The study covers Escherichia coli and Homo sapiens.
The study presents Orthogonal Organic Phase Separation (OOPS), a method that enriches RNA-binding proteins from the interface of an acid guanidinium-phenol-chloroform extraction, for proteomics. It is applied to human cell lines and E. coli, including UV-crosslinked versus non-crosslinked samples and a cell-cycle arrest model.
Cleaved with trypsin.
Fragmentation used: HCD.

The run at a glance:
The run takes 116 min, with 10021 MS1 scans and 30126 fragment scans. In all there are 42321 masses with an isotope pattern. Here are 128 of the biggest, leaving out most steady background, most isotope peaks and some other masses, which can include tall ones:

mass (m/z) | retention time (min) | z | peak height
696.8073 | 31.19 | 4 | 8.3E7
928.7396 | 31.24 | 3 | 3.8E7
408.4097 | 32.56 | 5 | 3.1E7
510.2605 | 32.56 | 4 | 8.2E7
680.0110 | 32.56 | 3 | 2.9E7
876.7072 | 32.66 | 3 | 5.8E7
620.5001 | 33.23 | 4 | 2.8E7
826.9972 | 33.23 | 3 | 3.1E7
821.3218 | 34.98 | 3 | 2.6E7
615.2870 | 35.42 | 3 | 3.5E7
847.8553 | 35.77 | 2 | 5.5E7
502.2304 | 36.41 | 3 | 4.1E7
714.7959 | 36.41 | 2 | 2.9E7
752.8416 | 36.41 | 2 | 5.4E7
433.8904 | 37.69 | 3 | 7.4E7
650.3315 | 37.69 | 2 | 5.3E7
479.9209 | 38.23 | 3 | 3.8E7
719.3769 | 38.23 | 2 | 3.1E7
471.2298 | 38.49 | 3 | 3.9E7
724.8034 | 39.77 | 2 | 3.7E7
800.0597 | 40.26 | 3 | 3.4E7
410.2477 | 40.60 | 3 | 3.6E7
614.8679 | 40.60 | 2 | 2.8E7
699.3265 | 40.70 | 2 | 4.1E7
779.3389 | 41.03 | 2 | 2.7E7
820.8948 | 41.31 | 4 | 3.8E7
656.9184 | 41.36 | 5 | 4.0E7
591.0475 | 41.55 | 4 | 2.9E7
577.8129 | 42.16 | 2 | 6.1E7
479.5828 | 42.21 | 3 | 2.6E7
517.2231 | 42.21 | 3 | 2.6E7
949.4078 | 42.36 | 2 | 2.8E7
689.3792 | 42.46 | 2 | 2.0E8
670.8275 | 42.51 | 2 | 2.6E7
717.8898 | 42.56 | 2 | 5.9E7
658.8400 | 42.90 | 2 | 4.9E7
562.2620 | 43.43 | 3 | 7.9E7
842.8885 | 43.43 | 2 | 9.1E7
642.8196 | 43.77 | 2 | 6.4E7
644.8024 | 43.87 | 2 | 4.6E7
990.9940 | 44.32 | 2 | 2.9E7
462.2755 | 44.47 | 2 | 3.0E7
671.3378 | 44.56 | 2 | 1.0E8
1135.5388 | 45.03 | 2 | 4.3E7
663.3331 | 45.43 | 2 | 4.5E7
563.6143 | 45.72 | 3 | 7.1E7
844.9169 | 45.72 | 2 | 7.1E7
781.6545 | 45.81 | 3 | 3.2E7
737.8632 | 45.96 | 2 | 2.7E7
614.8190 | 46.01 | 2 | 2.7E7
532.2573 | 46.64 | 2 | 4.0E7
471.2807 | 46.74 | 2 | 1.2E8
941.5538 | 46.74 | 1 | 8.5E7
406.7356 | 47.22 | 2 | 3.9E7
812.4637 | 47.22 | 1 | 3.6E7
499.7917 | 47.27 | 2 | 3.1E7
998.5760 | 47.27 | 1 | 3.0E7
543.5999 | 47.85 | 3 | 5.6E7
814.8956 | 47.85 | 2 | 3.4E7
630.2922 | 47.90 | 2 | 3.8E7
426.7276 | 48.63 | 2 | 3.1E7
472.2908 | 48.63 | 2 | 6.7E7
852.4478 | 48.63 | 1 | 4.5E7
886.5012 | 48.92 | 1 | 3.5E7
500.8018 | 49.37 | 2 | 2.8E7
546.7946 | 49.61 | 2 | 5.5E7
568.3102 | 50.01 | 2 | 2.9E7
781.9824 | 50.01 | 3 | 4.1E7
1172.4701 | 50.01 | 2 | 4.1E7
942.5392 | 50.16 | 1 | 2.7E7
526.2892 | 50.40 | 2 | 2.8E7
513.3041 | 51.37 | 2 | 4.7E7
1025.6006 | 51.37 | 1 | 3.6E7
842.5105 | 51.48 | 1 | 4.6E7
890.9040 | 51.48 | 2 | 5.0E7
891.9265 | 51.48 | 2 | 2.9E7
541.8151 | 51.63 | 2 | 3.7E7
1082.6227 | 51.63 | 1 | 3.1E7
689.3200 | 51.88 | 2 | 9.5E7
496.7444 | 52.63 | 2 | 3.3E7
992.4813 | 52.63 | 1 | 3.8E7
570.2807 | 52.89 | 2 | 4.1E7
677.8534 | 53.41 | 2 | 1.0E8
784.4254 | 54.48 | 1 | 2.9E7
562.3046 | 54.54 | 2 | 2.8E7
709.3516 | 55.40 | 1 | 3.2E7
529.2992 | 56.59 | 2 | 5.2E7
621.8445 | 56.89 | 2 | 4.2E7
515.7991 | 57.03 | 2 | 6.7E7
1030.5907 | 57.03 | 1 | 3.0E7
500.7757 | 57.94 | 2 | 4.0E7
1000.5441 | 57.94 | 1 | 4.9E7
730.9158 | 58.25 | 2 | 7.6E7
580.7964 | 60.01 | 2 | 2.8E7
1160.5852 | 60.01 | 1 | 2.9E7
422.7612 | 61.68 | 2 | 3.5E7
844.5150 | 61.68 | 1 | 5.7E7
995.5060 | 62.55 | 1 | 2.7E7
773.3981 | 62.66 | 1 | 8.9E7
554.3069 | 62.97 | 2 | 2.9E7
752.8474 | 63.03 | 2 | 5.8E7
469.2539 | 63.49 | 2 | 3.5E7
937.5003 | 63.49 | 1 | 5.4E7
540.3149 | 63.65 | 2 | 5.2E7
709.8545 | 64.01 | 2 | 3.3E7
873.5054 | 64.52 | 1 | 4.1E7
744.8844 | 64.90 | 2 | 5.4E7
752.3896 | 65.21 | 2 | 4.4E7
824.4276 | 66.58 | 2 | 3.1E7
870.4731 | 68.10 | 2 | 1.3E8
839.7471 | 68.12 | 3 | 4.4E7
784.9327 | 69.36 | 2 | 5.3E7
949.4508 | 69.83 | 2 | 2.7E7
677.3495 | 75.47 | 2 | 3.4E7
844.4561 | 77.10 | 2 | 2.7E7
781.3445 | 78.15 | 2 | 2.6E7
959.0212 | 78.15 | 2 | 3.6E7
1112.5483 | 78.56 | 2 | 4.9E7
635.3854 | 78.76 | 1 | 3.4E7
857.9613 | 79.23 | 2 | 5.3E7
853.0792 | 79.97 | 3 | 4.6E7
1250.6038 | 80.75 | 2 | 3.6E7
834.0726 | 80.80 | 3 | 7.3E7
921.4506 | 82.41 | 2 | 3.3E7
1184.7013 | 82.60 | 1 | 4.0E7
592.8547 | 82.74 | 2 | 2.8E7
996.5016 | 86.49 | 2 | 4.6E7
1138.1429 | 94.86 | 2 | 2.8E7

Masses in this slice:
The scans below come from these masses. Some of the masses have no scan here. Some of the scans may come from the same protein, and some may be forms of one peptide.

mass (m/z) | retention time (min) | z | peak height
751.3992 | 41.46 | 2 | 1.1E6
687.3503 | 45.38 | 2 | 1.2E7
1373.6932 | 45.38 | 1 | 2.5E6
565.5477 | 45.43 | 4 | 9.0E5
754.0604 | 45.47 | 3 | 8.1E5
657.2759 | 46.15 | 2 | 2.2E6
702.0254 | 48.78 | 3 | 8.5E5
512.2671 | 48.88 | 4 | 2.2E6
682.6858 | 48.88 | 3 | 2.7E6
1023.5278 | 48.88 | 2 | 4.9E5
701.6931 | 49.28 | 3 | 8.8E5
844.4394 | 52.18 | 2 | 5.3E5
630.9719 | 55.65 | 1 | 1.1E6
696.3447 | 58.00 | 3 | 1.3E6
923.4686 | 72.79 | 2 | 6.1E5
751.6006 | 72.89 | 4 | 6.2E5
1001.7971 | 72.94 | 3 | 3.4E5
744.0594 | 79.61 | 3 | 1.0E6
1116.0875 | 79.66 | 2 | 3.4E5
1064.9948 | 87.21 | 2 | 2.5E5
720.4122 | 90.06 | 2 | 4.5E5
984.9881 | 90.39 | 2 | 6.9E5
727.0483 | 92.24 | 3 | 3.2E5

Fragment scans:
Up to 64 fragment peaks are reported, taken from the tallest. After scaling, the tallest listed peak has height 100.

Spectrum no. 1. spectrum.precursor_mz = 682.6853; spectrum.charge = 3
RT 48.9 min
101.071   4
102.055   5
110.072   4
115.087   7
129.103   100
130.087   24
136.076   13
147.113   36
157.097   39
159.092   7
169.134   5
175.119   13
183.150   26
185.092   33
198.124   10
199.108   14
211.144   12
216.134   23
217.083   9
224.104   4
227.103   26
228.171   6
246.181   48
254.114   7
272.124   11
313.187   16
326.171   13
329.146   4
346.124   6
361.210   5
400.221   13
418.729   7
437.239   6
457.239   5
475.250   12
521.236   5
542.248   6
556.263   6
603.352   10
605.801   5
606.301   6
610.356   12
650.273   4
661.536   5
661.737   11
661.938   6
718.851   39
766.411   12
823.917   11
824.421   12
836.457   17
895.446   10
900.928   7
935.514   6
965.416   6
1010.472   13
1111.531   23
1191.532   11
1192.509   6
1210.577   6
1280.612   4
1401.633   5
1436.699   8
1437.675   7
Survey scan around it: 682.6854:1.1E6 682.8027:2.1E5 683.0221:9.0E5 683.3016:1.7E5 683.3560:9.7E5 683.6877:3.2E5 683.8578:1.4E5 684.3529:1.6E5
Likeliest peptide: SPSKPLPEVTDEYKNDVK, 0.99
From: Lupus La protein (SSB, P05455, Homo sapiens)
Peak annotations:
y1+: 147.113
y2+: 246.181
y3+: 361.210
y4+: 475.250
y5+: 603.352
y6+: 766.411
y7+: 895.446
y8+: 1010.472
y9+: 1111.531
y9++: 556.263
y10+: 1210.577
y10++: 605.801
y12+: 1436.699
y12++: 718.851
y14++: 823.917
b2+: 185.092
b3+: 272.124
b4+: 400.221
b6+: 610.356
b8+: 836.457
b8++: 418.729
b9+: 935.514
b12+: 1280.612
b16++: 900.928
y1-H2O+: 129.103
y1-NH3+: 130.087
y2-H2O+: 228.171
y4-H2O+: 457.239
b3-H2O+: 254.114
a2+: 157.097
internal PL-CO: 183.150
internal SK-H2O: 198.124
internal PE-CO: 199.108
internal PL: 211.144
internal SK: 216.134
internal TD: 217.083
internal PE: 227.103
internal PSK: 313.187
internal PEV: 326.171
internal NDV: 329.146
internal TDE: 346.124
internal PLPE: 437.239
internal YKND: 521.236
internal PEVTD: 542.248
immonium E: 102.055
immonium Y: 136.076
y10++ 13C: 606.301
y14++ 13C: 824.421

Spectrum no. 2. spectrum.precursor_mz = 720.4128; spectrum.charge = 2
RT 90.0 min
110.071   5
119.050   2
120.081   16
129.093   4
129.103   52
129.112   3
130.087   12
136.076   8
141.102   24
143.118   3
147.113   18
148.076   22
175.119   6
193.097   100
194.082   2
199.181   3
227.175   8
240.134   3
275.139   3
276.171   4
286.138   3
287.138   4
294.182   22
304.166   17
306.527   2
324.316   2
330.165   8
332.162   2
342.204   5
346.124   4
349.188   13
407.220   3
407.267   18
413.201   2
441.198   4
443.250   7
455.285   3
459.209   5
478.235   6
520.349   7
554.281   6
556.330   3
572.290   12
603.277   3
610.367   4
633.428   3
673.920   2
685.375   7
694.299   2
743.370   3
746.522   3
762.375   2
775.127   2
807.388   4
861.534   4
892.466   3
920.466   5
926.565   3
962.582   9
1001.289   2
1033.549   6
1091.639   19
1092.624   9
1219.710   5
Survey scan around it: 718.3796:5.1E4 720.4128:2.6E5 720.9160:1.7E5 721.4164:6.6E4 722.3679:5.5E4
Likeliest peptide: [Carbamidomethyl]-YKETDLLILFK, 0.85
From: Lupus La protein (SSB, P05455, Homo sapiens)
Peak annotations:
y1+: 147.113
y2+: 294.182
y3+: 407.267
y4+: 520.349
y5+: 633.428
y6+: 746.522
y7+: 861.534
y8+: 962.582
y9+: 1091.639
y10+: 1219.710
y10++: 610.367
b2+: 349.188
b3+: 478.235
b5+: 694.299
b6+: 807.388
b7+: 920.466
b8+: 1033.549
y1-H2O+: 129.103
y1-NH3+: 130.087
y2-H2O+: 276.171
b2-NH3+: 332.162
a1+: 193.097
internal LL-CO: 199.181
internal LL: 227.175
internal TDL: 330.165
internal DLL: 342.204
internal ETD: 346.124
internal TDLL: 443.250
internal DLLI: 455.285
internal ETDL: 459.209
immonium F: 120.081
immonium Y: 136.076

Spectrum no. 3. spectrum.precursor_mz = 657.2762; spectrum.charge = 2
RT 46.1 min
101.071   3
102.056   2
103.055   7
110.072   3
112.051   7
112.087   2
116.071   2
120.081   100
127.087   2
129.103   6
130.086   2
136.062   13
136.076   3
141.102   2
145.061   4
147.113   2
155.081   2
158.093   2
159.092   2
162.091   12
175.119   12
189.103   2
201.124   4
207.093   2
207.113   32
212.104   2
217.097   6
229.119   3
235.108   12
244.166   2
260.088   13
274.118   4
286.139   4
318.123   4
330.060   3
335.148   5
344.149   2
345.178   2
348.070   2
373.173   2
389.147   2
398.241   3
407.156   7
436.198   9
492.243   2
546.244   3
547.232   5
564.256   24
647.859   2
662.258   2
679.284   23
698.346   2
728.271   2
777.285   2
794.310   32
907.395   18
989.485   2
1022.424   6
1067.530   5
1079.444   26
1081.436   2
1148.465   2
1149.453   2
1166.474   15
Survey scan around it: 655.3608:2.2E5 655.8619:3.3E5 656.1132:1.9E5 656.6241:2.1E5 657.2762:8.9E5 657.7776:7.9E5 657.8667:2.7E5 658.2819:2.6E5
Likeliest peptide: FSGDLDDQTC[Carbamidomethyl]R, 0.99
From: Lupus La protein (SSB, P05455, Homo sapiens)
Peak annotations:
y1+: 175.119
y2+: 335.148
y3+: 436.198
y4+: 564.256
y5+: 679.284
y6+: 794.310
y7+: 907.395
y8+: 1022.424
y9+: 1079.444
y10+: 1166.474
b2+: 235.108
b4+: 407.156
y1-NH3+: 158.093
y2-NH3+: 318.123
y4-H2O+: 546.244
y4-NH3+: 547.232
y5-NH3+: 662.258
y6-NH3+: 777.285
y10-H2O+: 1148.465
y10-NH3+: 1149.453
b2-H2O+: 217.097
b3-H2O+: 274.118
b4-H2O+: 389.147
a2+: 207.113
internal SG: 145.061
internal DL-CO: 201.124
internal DL: 229.119
internal SGD: 260.088
internal GDL: 286.139
internal DLD: 344.149
internal SGDL: 373.173
immonium Q: 101.071
immonium R-NH3: 112.087
immonium F: 120.081

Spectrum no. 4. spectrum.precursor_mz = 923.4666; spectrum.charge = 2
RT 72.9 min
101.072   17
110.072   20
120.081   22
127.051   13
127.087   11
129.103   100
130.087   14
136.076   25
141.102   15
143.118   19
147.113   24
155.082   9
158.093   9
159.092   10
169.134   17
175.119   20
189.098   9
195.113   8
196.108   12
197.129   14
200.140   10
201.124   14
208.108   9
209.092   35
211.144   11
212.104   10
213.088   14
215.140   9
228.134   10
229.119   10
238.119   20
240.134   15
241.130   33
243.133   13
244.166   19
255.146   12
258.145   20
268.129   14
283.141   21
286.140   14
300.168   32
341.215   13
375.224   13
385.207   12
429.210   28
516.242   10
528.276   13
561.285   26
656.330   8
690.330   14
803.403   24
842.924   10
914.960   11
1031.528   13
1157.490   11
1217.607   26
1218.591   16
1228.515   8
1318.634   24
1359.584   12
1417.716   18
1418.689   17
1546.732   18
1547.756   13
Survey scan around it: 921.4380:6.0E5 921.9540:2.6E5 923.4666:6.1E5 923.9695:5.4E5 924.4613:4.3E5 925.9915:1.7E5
Likeliest peptide: [Carbamidomethyl]-NKEVTWEVLEGEVEK, 0.70; else NK[Carbamidomethyl]EVTWEVLEGEVEK, 0.05
The site of the modification is ambiguous.
From: Lupus La protein (SSB, P05455, Homo sapiens), if the peptide is right
Peak annotations for the leading candidate:
y1+: 147.113
y3+: 375.224
y5+: 561.285
y6+: 690.330
y7+: 803.403
y9+: 1031.528
y10+: 1217.607
y11+: 1318.634
y12+: 1417.716
b2+: 300.168
b3+: 429.210
b4+: 528.276
y1-H2O+: 129.103
y1-NH3+: 130.087
y2-H2O+: 258.145
b2-NH3+: 283.141
parent-NH3++: 914.960
internal GEV-H2O: 268.129
internal GEV: 286.140
internal EVTW: 516.242
immonium W: 159.092

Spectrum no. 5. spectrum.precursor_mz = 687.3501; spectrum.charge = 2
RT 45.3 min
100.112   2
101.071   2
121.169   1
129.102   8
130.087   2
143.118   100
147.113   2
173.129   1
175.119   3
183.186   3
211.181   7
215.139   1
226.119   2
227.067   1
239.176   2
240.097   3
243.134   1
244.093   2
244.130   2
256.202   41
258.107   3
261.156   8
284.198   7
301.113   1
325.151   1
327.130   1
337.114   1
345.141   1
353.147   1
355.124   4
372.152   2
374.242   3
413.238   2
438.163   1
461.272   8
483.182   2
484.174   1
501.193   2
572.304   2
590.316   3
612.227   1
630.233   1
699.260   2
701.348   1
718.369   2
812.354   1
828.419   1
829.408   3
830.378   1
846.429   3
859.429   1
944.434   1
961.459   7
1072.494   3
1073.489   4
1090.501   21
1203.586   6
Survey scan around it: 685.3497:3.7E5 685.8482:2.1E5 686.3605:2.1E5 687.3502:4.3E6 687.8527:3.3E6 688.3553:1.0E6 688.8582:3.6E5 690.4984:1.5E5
Likeliest peptide: [Carbamidomethyl]-IIEDQQESLNK, 0.85
From: Lupus La protein (SSB, P05455, Homo sapiens)
Peak annotations:
y1+: 147.113
y2+: 261.156
y3+: 374.242
y4+: 461.272
y5+: 590.316
y6+: 718.369
y7+: 846.429
y8+: 961.459
y9+: 1090.501
y10+: 1203.586
b2+: 284.198
b3+: 413.238
y1-H2O+: 129.102
y1-NH3+: 130.087
y2-NH3+: 244.130
y5-H2O+: 572.304
y6-NH3+: 701.348
y7-H2O+: 828.419
y7-NH3+: 829.408
y8-NH3+: 944.434
y9-H2O+: 1072.494
a1+: 143.118
a2+: 256.202
internal IE-CO: 215.139
internal QE-H2O: 240.097
internal IE: 243.134
internal DQ: 244.093
internal QE: 258.107
internal QES-H2O: 327.130
internal QES: 345.141
internal DQQ: 372.152
internal EDQQ: 501.193
immonium Q: 101.071
y9-H2O+ 13C: 1073.489

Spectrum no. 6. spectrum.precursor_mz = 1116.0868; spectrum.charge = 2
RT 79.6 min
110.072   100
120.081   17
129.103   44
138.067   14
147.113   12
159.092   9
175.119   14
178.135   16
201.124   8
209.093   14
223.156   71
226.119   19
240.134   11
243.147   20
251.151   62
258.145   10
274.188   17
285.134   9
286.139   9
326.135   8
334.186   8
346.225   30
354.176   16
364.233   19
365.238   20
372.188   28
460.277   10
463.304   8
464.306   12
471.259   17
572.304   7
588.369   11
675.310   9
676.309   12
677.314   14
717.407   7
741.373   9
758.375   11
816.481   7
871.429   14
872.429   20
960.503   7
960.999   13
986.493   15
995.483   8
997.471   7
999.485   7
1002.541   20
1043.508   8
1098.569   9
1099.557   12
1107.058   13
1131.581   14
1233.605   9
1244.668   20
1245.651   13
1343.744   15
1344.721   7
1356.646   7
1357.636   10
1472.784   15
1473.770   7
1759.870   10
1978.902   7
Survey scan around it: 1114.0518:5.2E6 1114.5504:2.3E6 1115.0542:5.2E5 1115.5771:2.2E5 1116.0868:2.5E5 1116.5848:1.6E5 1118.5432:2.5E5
Likeliest peptide: NKEVTWEVLEGEVEKEALK picked at isotope +1, 0.99
From: Lupus La protein (SSB, P05455, Homo sapiens)
Peak annotations:
y1+: 147.113
y4+: 460.277
y5+: 588.369
y6+: 717.407
y7+: 816.481
y9+: 1002.541
y10+: 1131.581
y11+: 1244.668
y12+: 1343.744
y13+: 1472.784
b2+: 243.147
b3+: 372.188
b4+: 471.259
b5+: 572.304
b6+: 758.375
b8+: 986.493
b9+: 1099.557
y1-H2O+: 129.103
b2-NH3+: 226.119
b3-H2O+: 354.176
parent-NH3++: 1107.058
internal GEV: 286.139
immonium W: 159.092

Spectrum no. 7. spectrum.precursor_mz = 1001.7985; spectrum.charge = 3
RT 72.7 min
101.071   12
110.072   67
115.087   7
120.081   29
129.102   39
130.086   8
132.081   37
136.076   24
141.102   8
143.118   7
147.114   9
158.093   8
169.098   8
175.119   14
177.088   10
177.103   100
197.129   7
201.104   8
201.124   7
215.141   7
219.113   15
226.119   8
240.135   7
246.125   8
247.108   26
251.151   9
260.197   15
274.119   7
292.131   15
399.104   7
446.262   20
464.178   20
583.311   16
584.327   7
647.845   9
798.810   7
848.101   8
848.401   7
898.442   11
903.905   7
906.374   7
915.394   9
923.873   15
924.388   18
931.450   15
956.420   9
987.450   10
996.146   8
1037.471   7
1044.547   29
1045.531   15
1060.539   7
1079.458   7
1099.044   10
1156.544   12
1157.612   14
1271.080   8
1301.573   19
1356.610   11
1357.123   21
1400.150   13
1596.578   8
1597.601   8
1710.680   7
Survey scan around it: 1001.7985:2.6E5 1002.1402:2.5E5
Likeliest peptide: [Carbamidomethyl]-FSGDLDDQTC[Carbamidomethyl]REDLHILFSNHGEIK, 0.85
From: Lupus La protein (SSB, P05455, Homo sapiens)
Peak annotations:
y1+: 147.114
y2+: 260.197
y4+: 446.262
y5+: 583.311
y8+: 931.450
y9+: 1044.547
y10+: 1157.612
y11++: 647.845
y18++: 1099.044
y19++: 1156.544
y24++: 1400.150
b2+: 292.131
b4+: 464.178
b13++: 798.810
b15++: 923.873
y1-H2O+: 129.102
y1-NH3+: 130.086
b2-H2O+: 274.119
b21-NH3++: 1271.080
a1+: 177.103
internal LH: 251.151
immonium Q: 101.071
immonium H: 110.072
immonium F: 120.081

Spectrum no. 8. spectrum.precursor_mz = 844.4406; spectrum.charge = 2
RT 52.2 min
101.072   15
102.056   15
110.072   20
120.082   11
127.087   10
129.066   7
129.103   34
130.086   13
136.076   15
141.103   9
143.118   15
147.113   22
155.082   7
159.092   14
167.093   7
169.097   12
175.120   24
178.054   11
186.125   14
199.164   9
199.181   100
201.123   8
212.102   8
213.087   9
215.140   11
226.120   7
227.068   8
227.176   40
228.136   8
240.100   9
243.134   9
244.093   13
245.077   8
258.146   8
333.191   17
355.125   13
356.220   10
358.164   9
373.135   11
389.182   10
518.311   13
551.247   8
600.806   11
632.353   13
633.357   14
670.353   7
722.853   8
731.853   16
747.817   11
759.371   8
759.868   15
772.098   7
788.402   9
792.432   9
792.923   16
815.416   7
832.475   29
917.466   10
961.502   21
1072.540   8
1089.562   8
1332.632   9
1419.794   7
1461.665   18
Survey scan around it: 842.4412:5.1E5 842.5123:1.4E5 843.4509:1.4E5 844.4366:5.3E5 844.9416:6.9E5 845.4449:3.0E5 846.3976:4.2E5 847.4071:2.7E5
Likeliest peptide: IIEDQQESLNK[Carbamidomethyl]WK, 0.90
From: Lupus La protein (SSB, P05455, Homo sapiens)
Peak annotations:
y1+: 147.113
y2+: 333.191
y3+: 518.311
y4+: 632.353
y6+: 832.475
y7+: 961.502
y8+: 1089.562
y10+: 1332.632
b2+: 227.176
b3+: 356.220
y1-H2O+: 129.103
y1-NH3+: 130.086
y8-NH3+: 1072.540
y9-NH3++: 600.806
a2+: 199.181
internal EDQ-H2O: 355.125
internal IED: 358.164
internal EDQ: 373.135
immonium Q: 101.072
immonium E: 102.056
immonium W: 159.092

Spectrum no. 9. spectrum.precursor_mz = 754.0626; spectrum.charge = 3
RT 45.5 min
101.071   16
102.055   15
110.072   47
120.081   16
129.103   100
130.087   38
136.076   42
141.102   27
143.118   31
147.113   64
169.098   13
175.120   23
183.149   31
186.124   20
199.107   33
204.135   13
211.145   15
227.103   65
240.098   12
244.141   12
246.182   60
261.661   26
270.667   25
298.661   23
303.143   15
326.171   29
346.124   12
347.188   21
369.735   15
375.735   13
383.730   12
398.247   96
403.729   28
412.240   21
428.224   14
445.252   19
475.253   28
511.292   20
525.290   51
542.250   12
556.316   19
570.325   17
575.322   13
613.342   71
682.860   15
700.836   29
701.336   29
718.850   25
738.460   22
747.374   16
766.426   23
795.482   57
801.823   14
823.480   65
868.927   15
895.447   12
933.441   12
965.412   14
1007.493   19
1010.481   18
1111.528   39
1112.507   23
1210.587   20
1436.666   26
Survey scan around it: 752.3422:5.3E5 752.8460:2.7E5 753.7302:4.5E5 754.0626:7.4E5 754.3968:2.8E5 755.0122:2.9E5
Likeliest peptide: RSPSK[Carboxymethyl]PLPEVTDEYKNDVK, 0.40
From: Lupus La protein (SSB, P05455, Homo sapiens), if the peptide is right
Peak annotations:
y1+: 147.113
y2+: 246.182
y4+: 475.253
y7+: 895.447
y8+: 1010.481
y9+: 1111.528
y10+: 1210.587
y12++: 718.850
b2+: 244.141
b4+: 428.224
b10++: 575.322
y1-H2O+: 129.103
y1-NH3+: 130.087
b5-H2O++: 298.661
b6-H2O++: 347.188
b7-H2O++: 403.729
internal PEV: 326.171
internal TDE: 346.124
internal PEVTD: 542.250
immonium E: 102.055
immonium Y: 136.076

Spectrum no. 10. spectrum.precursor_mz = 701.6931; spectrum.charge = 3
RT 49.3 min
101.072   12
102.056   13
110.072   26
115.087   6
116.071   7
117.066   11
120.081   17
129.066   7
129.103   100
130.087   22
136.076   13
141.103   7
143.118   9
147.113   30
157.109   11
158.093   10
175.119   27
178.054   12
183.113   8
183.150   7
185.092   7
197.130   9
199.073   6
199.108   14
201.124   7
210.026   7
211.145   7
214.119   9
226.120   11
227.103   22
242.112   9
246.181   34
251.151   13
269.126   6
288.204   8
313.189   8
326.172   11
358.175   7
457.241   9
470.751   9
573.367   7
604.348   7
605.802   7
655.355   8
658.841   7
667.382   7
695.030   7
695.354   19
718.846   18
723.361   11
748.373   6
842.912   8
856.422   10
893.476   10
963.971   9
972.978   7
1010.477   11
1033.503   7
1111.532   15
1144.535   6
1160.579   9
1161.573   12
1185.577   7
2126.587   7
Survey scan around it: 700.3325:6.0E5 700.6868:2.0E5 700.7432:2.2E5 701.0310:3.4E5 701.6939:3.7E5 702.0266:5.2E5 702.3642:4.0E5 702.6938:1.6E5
Likeliest peptide: [Carbamidomethyl]-SPSKPLPEVTDEYKNDVK, 0.20; else SPSK[Carbamidomethyl]PLPEVTDEYKNDVK, 0.15
The site of the modification is ambiguous.
From: Lupus La protein (SSB, P05455, Homo sapiens), if the peptide is right
Peak annotations for the leading candidate:
y1+: 147.113
y2+: 246.181
y8+: 1010.477
y9+: 1111.532
y10++: 605.802
y12++: 718.846
b2+: 242.112
b4+: 457.241
b6+: 667.382
b8+: 893.476
y1-H2O+: 129.103
y1-NH3+: 130.087
a1+: 117.066
a2+: 214.119
internal PSK: 313.189
internal PEV: 326.172
internal KND: 358.175
immonium E: 102.056
immonium Y: 136.076

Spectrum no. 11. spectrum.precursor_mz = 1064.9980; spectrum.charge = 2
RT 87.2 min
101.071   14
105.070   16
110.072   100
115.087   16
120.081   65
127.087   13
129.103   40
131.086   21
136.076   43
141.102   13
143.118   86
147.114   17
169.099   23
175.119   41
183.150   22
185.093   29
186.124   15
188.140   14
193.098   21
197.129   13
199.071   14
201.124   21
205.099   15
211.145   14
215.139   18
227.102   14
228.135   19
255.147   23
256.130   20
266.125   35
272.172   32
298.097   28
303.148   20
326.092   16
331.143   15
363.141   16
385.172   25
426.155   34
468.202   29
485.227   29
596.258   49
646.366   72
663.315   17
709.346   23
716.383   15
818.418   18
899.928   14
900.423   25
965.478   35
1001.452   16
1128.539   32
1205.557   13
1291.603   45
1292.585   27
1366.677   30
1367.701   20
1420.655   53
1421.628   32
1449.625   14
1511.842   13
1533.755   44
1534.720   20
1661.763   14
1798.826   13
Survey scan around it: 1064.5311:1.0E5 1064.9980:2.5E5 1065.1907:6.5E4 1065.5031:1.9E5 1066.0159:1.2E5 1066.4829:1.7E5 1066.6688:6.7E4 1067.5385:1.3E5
Likeliest peptide: [Carbamidomethyl]-IC[Carbamidomethyl]HQIEYYFGDFNLPR, 0.85
From: Lupus La protein (SSB, P05455, Homo sapiens)
Peak annotations:
y1+: 175.119
y2+: 272.172
y5+: 646.366
y7+: 818.418
y8+: 965.478
y9+: 1128.539
y10+: 1291.603
y11+: 1420.655
y12+: 1533.755
y13+: 1661.763
y14+: 1798.826
y14++: 899.928
b2+: 331.143
b3+: 468.202
b4+: 596.258
b5+: 709.346
b7+: 1001.452
y2-NH3+: 255.147
a1+: 143.118
a2+: 303.148
internal LP-CO: 183.150
internal FG: 205.099
internal LP: 211.145
internal NL: 228.135
internal HQ: 266.125
internal C[Carbamidomethyl]H: 298.097
internal C[Carbamidomethyl]HQ: 426.155
immonium Q: 101.071
immonium H: 110.072
immonium F: 120.081
immonium Y: 136.076
y14++ 13C: 900.423

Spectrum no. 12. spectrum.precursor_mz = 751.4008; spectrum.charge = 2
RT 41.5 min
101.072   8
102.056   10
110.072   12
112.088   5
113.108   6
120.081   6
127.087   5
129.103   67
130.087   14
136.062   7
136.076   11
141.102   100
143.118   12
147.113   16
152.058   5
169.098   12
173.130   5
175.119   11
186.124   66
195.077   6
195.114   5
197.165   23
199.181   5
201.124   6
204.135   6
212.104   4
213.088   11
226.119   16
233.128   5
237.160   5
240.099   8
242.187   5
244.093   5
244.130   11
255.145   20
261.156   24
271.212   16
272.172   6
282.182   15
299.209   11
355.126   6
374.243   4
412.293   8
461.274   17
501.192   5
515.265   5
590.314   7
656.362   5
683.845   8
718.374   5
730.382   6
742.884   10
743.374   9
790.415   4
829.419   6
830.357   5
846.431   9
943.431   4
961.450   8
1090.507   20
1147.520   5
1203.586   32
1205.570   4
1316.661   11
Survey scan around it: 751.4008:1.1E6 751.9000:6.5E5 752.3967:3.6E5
Compared with scan 5, the neutral mass is about 128.10 Da heavier. The peaks in common include scan 5's y3+, y4+, y5+, y6+, y7+, y8+, y9+ and y10+. Shifted by that mass: scan 5's b2+ to 412.293 (b3+ here).
Likeliest peptide: [Carbamidomethyl]-KIIEDQQESLNK, 0.85; else K[Carbamidomethyl]IIEDQQESLNK, 0.05
The site of the modification is ambiguous.
From: Lupus La protein (SSB, P05455, Homo sapiens)
Peak annotations for the leading candidate:
y1+: 147.113
y2+: 261.156
y3+: 374.243
y4+: 461.274
y5+: 590.314
y6+: 718.374
y7+: 846.431
y8+: 961.450
y9+: 1090.507
y10+: 1203.586
y11+: 1316.661
b1+: 186.124
b2+: 299.209
b3+: 412.293
b5+: 656.362
y1-H2O+: 129.103
y1-NH3+: 130.087
y2-NH3+: 244.130
b2-NH3+: 282.182
a2+: 271.212
parent-NH3++: 742.884
internal SL-CO: 173.130
internal SL: 201.124
internal DQ: 244.093
internal EDQQ: 501.192
immonium Q: 101.072
immonium E: 102.056

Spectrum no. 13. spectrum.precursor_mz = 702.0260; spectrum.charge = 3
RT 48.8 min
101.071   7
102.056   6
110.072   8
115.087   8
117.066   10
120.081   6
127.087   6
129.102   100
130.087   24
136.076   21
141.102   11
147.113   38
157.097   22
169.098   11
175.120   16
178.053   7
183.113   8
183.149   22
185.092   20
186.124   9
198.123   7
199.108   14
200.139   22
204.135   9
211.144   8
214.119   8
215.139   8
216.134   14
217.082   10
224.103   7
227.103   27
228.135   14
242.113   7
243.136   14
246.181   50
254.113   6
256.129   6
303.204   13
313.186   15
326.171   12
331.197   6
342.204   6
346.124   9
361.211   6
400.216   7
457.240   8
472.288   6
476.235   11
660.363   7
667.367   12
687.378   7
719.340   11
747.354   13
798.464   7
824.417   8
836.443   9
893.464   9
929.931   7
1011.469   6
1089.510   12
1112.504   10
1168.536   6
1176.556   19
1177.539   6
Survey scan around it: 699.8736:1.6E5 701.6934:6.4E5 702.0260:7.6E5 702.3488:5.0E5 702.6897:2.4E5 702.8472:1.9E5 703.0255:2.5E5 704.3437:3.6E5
Likeliest peptide: SPSKPLPEVTDEYK[Carboxymethyl]NDVK, 0.40
From: Lupus La protein (SSB, P05455, Homo sapiens), if the peptide is right
Peak annotations:
y1+: 147.113
y2+: 246.181
y3+: 361.211
y6+: 824.417
b2+: 185.092
b4+: 400.216
b8+: 836.443
b16++: 929.931
y1-H2O+: 129.102
y1-NH3+: 130.087
y4-H2O+: 457.240
b3-H2O+: 254.113
a2+: 157.097
internal PSK: 313.186
internal PEV: 326.171
internal TDE: 346.124
immonium E: 102.056
immonium Y: 136.076

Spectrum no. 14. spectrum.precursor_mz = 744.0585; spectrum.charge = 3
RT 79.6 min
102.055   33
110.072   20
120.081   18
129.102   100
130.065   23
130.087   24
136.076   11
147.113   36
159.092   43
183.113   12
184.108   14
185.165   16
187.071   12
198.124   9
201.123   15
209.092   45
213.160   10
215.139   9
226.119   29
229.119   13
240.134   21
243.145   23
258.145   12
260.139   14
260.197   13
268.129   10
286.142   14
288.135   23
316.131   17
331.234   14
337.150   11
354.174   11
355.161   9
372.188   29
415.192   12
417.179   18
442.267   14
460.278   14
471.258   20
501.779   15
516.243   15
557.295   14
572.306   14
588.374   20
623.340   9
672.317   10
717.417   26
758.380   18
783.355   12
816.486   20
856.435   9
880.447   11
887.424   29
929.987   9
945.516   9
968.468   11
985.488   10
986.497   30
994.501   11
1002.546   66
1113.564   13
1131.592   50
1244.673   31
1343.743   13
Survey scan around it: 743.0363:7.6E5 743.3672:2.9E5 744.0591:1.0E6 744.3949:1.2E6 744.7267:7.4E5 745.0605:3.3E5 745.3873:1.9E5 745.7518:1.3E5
Likeliest peptide: NKEVTWEVLEGEVEKEALK, 0.99
From: Lupus La protein (SSB, P05455, Homo sapiens)
Peak annotations:
y1+: 147.113
y2+: 260.197
y3+: 331.234
y4+: 460.278
y5+: 588.374
y6+: 717.417
y7+: 816.486
y8+: 945.516
y9+: 1002.546
y9++: 501.779
y10+: 1131.592
y11+: 1244.673
y12+: 1343.743
y16++: 929.987
b2+: 243.145
b3+: 372.188
b4+: 471.258
b5+: 572.306
b6+: 758.380
b7+: 887.424
b8+: 986.497
y1-H2O+: 129.102
y1-NH3+: 130.087
y4-H2O+: 442.267
y10-H2O++: 557.295
b2-NH3+: 226.119
b3-H2O+: 354.174
b3-NH3+: 355.161
internal VT-H2O: 183.113
internal VL-CO: 185.165
internal EG: 187.071
internal VT: 201.123
internal VL: 213.160
internal EV: 229.119
internal KE-H2O: 240.134
internal KE: 258.145
internal TW-CO: 260.139
internal GEV-H2O: 268.129
internal GEV: 286.142
internal TW: 288.135
internal WE: 316.131
internal TWE: 417.179
internal EVTW: 516.243
immonium E: 102.055
immonium W: 159.092

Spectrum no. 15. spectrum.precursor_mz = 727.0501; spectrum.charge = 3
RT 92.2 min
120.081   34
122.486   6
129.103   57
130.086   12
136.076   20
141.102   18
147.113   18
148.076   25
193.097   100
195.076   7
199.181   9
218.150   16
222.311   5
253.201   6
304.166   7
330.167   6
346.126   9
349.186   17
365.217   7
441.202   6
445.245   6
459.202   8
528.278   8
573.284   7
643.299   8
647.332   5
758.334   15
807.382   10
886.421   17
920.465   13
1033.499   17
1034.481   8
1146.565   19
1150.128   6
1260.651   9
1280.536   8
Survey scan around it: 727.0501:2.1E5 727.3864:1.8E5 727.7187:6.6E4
Against scan 2, the neutral mass is about 739.32 Da heavier. Shared peaks include that scan's b2+, b6+, b7+ and y1+. Moved by the same mass: that scan's y2+ to 1033.499 (y8+ here), y3+ to 1146.565 (y9+ here).
Likeliest peptide: [Carbamidomethyl]-YKETDLLILFKDDYFAK, 0.55; else YK[Carbamidomethyl]ETDLLILFKDDYFAK, 0.15
The site of the modification is ambiguous.
From: Lupus La protein (SSB, P05455, Homo sapiens), if the peptide is right
Peak annotations for the leading candidate:
y1+: 147.113
y2+: 218.150
y3+: 365.217
y4+: 528.278
y5+: 643.299
y6+: 758.334
y7+: 886.421
y8+: 1033.499
y9+: 1146.565
b2+: 349.186
b6+: 807.382
b7+: 920.465
y1-H2O+: 129.103
y1-NH3+: 130.086
a1+: 193.097
internal TDL: 330.167
internal ETDL: 459.202
immonium F: 120.081
immonium Y: 136.076

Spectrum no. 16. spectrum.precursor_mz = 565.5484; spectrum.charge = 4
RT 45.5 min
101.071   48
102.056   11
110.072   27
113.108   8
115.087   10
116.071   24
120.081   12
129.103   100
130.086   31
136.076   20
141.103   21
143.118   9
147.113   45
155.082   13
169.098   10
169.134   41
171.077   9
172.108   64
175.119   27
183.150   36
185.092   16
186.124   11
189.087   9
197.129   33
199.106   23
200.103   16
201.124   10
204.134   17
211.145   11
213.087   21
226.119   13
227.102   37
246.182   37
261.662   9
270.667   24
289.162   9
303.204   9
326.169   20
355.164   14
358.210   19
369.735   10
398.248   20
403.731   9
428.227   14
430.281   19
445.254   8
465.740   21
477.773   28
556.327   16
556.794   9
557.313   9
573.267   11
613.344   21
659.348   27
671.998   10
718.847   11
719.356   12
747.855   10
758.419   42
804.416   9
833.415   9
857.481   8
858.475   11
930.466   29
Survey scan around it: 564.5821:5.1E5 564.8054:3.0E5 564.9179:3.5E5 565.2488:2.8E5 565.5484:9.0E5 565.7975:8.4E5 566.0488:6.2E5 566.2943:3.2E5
Likeliest peptide: RSPSK[Carbamidomethyl]PLPEVTDEYKNDVK, 0.30; else [Carbamidomethyl]-RSPSKPLPEVTDEYKNDVK, 0.05
The site of the modification is ambiguous.
From: Lupus La protein (SSB, P05455, Homo sapiens), if the peptide is right
Peak annotations for the leading candidate:
y1+: 147.113
y2+: 246.182
y12++: 718.847
b4+: 428.227
b5+: 613.344
b17+++: 671.998
y1-H2O+: 129.103
y1-NH3+: 130.086
b7-NH3++: 403.731
immonium E: 102.056
immonium Y: 136.076

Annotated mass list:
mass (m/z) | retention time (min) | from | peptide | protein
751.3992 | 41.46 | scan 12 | [Carbamidomethyl]-KIIEDQQESLNK (site uncertain) | SSB
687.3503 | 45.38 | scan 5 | [Carbamidomethyl]-IIEDQQESLNK | SSB
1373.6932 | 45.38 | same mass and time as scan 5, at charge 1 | [Carbamidomethyl]-IIEDQQESLNK | SSB
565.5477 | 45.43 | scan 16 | RSPSK[Carbamidomethyl]PLPEVTDEYKNDVK (only a guess) | SSB, if the peptide is right
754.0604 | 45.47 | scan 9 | RSPSK[Carboxymethyl]PLPEVTDEYKNDVK (only a guess) | SSB, if the peptide is right
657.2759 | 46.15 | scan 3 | FSGDLDDQTC[Carbamidomethyl]R | SSB
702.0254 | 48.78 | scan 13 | SPSKPLPEVTDEYK[Carboxymethyl]NDVK (only a guess) | SSB, if the peptide is right
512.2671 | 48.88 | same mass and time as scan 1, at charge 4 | SPSKPLPEVTDEYKNDVK | SSB
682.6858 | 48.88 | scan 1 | SPSKPLPEVTDEYKNDVK | SSB
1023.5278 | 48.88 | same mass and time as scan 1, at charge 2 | SPSKPLPEVTDEYKNDVK | SSB
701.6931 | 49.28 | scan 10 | [Carbamidomethyl]-SPSKPLPEVTDEYKNDVK (only a guess) | SSB, if the peptide is right
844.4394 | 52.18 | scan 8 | IIEDQQESLNK[Carbamidomethyl]WK | SSB
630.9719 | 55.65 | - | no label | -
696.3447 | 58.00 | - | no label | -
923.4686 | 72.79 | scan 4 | [Carbamidomethyl]-NKEVTWEVLEGEVEK (uncertain) | SSB, if the peptide is right
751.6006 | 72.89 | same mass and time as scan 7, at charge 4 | [Carbamidomethyl]-FSGDLDDQTC[Carbamidomethyl]REDLHILFSNHGEIK | SSB
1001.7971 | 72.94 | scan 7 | [Carbamidomethyl]-FSGDLDDQTC[Carbamidomethyl]REDLHILFSNHGEIK | SSB
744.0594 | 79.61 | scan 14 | NKEVTWEVLEGEVEKEALK | SSB
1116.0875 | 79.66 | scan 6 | NKEVTWEVLEGEVEKEALK picked at isotope +1 | SSB
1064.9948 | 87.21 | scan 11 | [Carbamidomethyl]-IC[Carbamidomethyl]HQIEYYFGDFNLPR | SSB
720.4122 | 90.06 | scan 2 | [Carbamidomethyl]-YKETDLLILFK | SSB
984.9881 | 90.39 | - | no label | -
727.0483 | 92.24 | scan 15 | [Carbamidomethyl]-YKETDLLILFKDDYFAK (uncertain) | SSB, if the peptide is right

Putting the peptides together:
- Scans 1, 2, 3, 5, 6, 7, 8, 11, 12 and 14: 9 peptides of Lupus La protein (SSB, P05455, Homo sapiens). These scans cover residues 17-32, 92-109, 175-185, 236-260 and 298-330 of its 408 residues. Scans 4, 9, 10, 13, 15 and 16 may belong here too.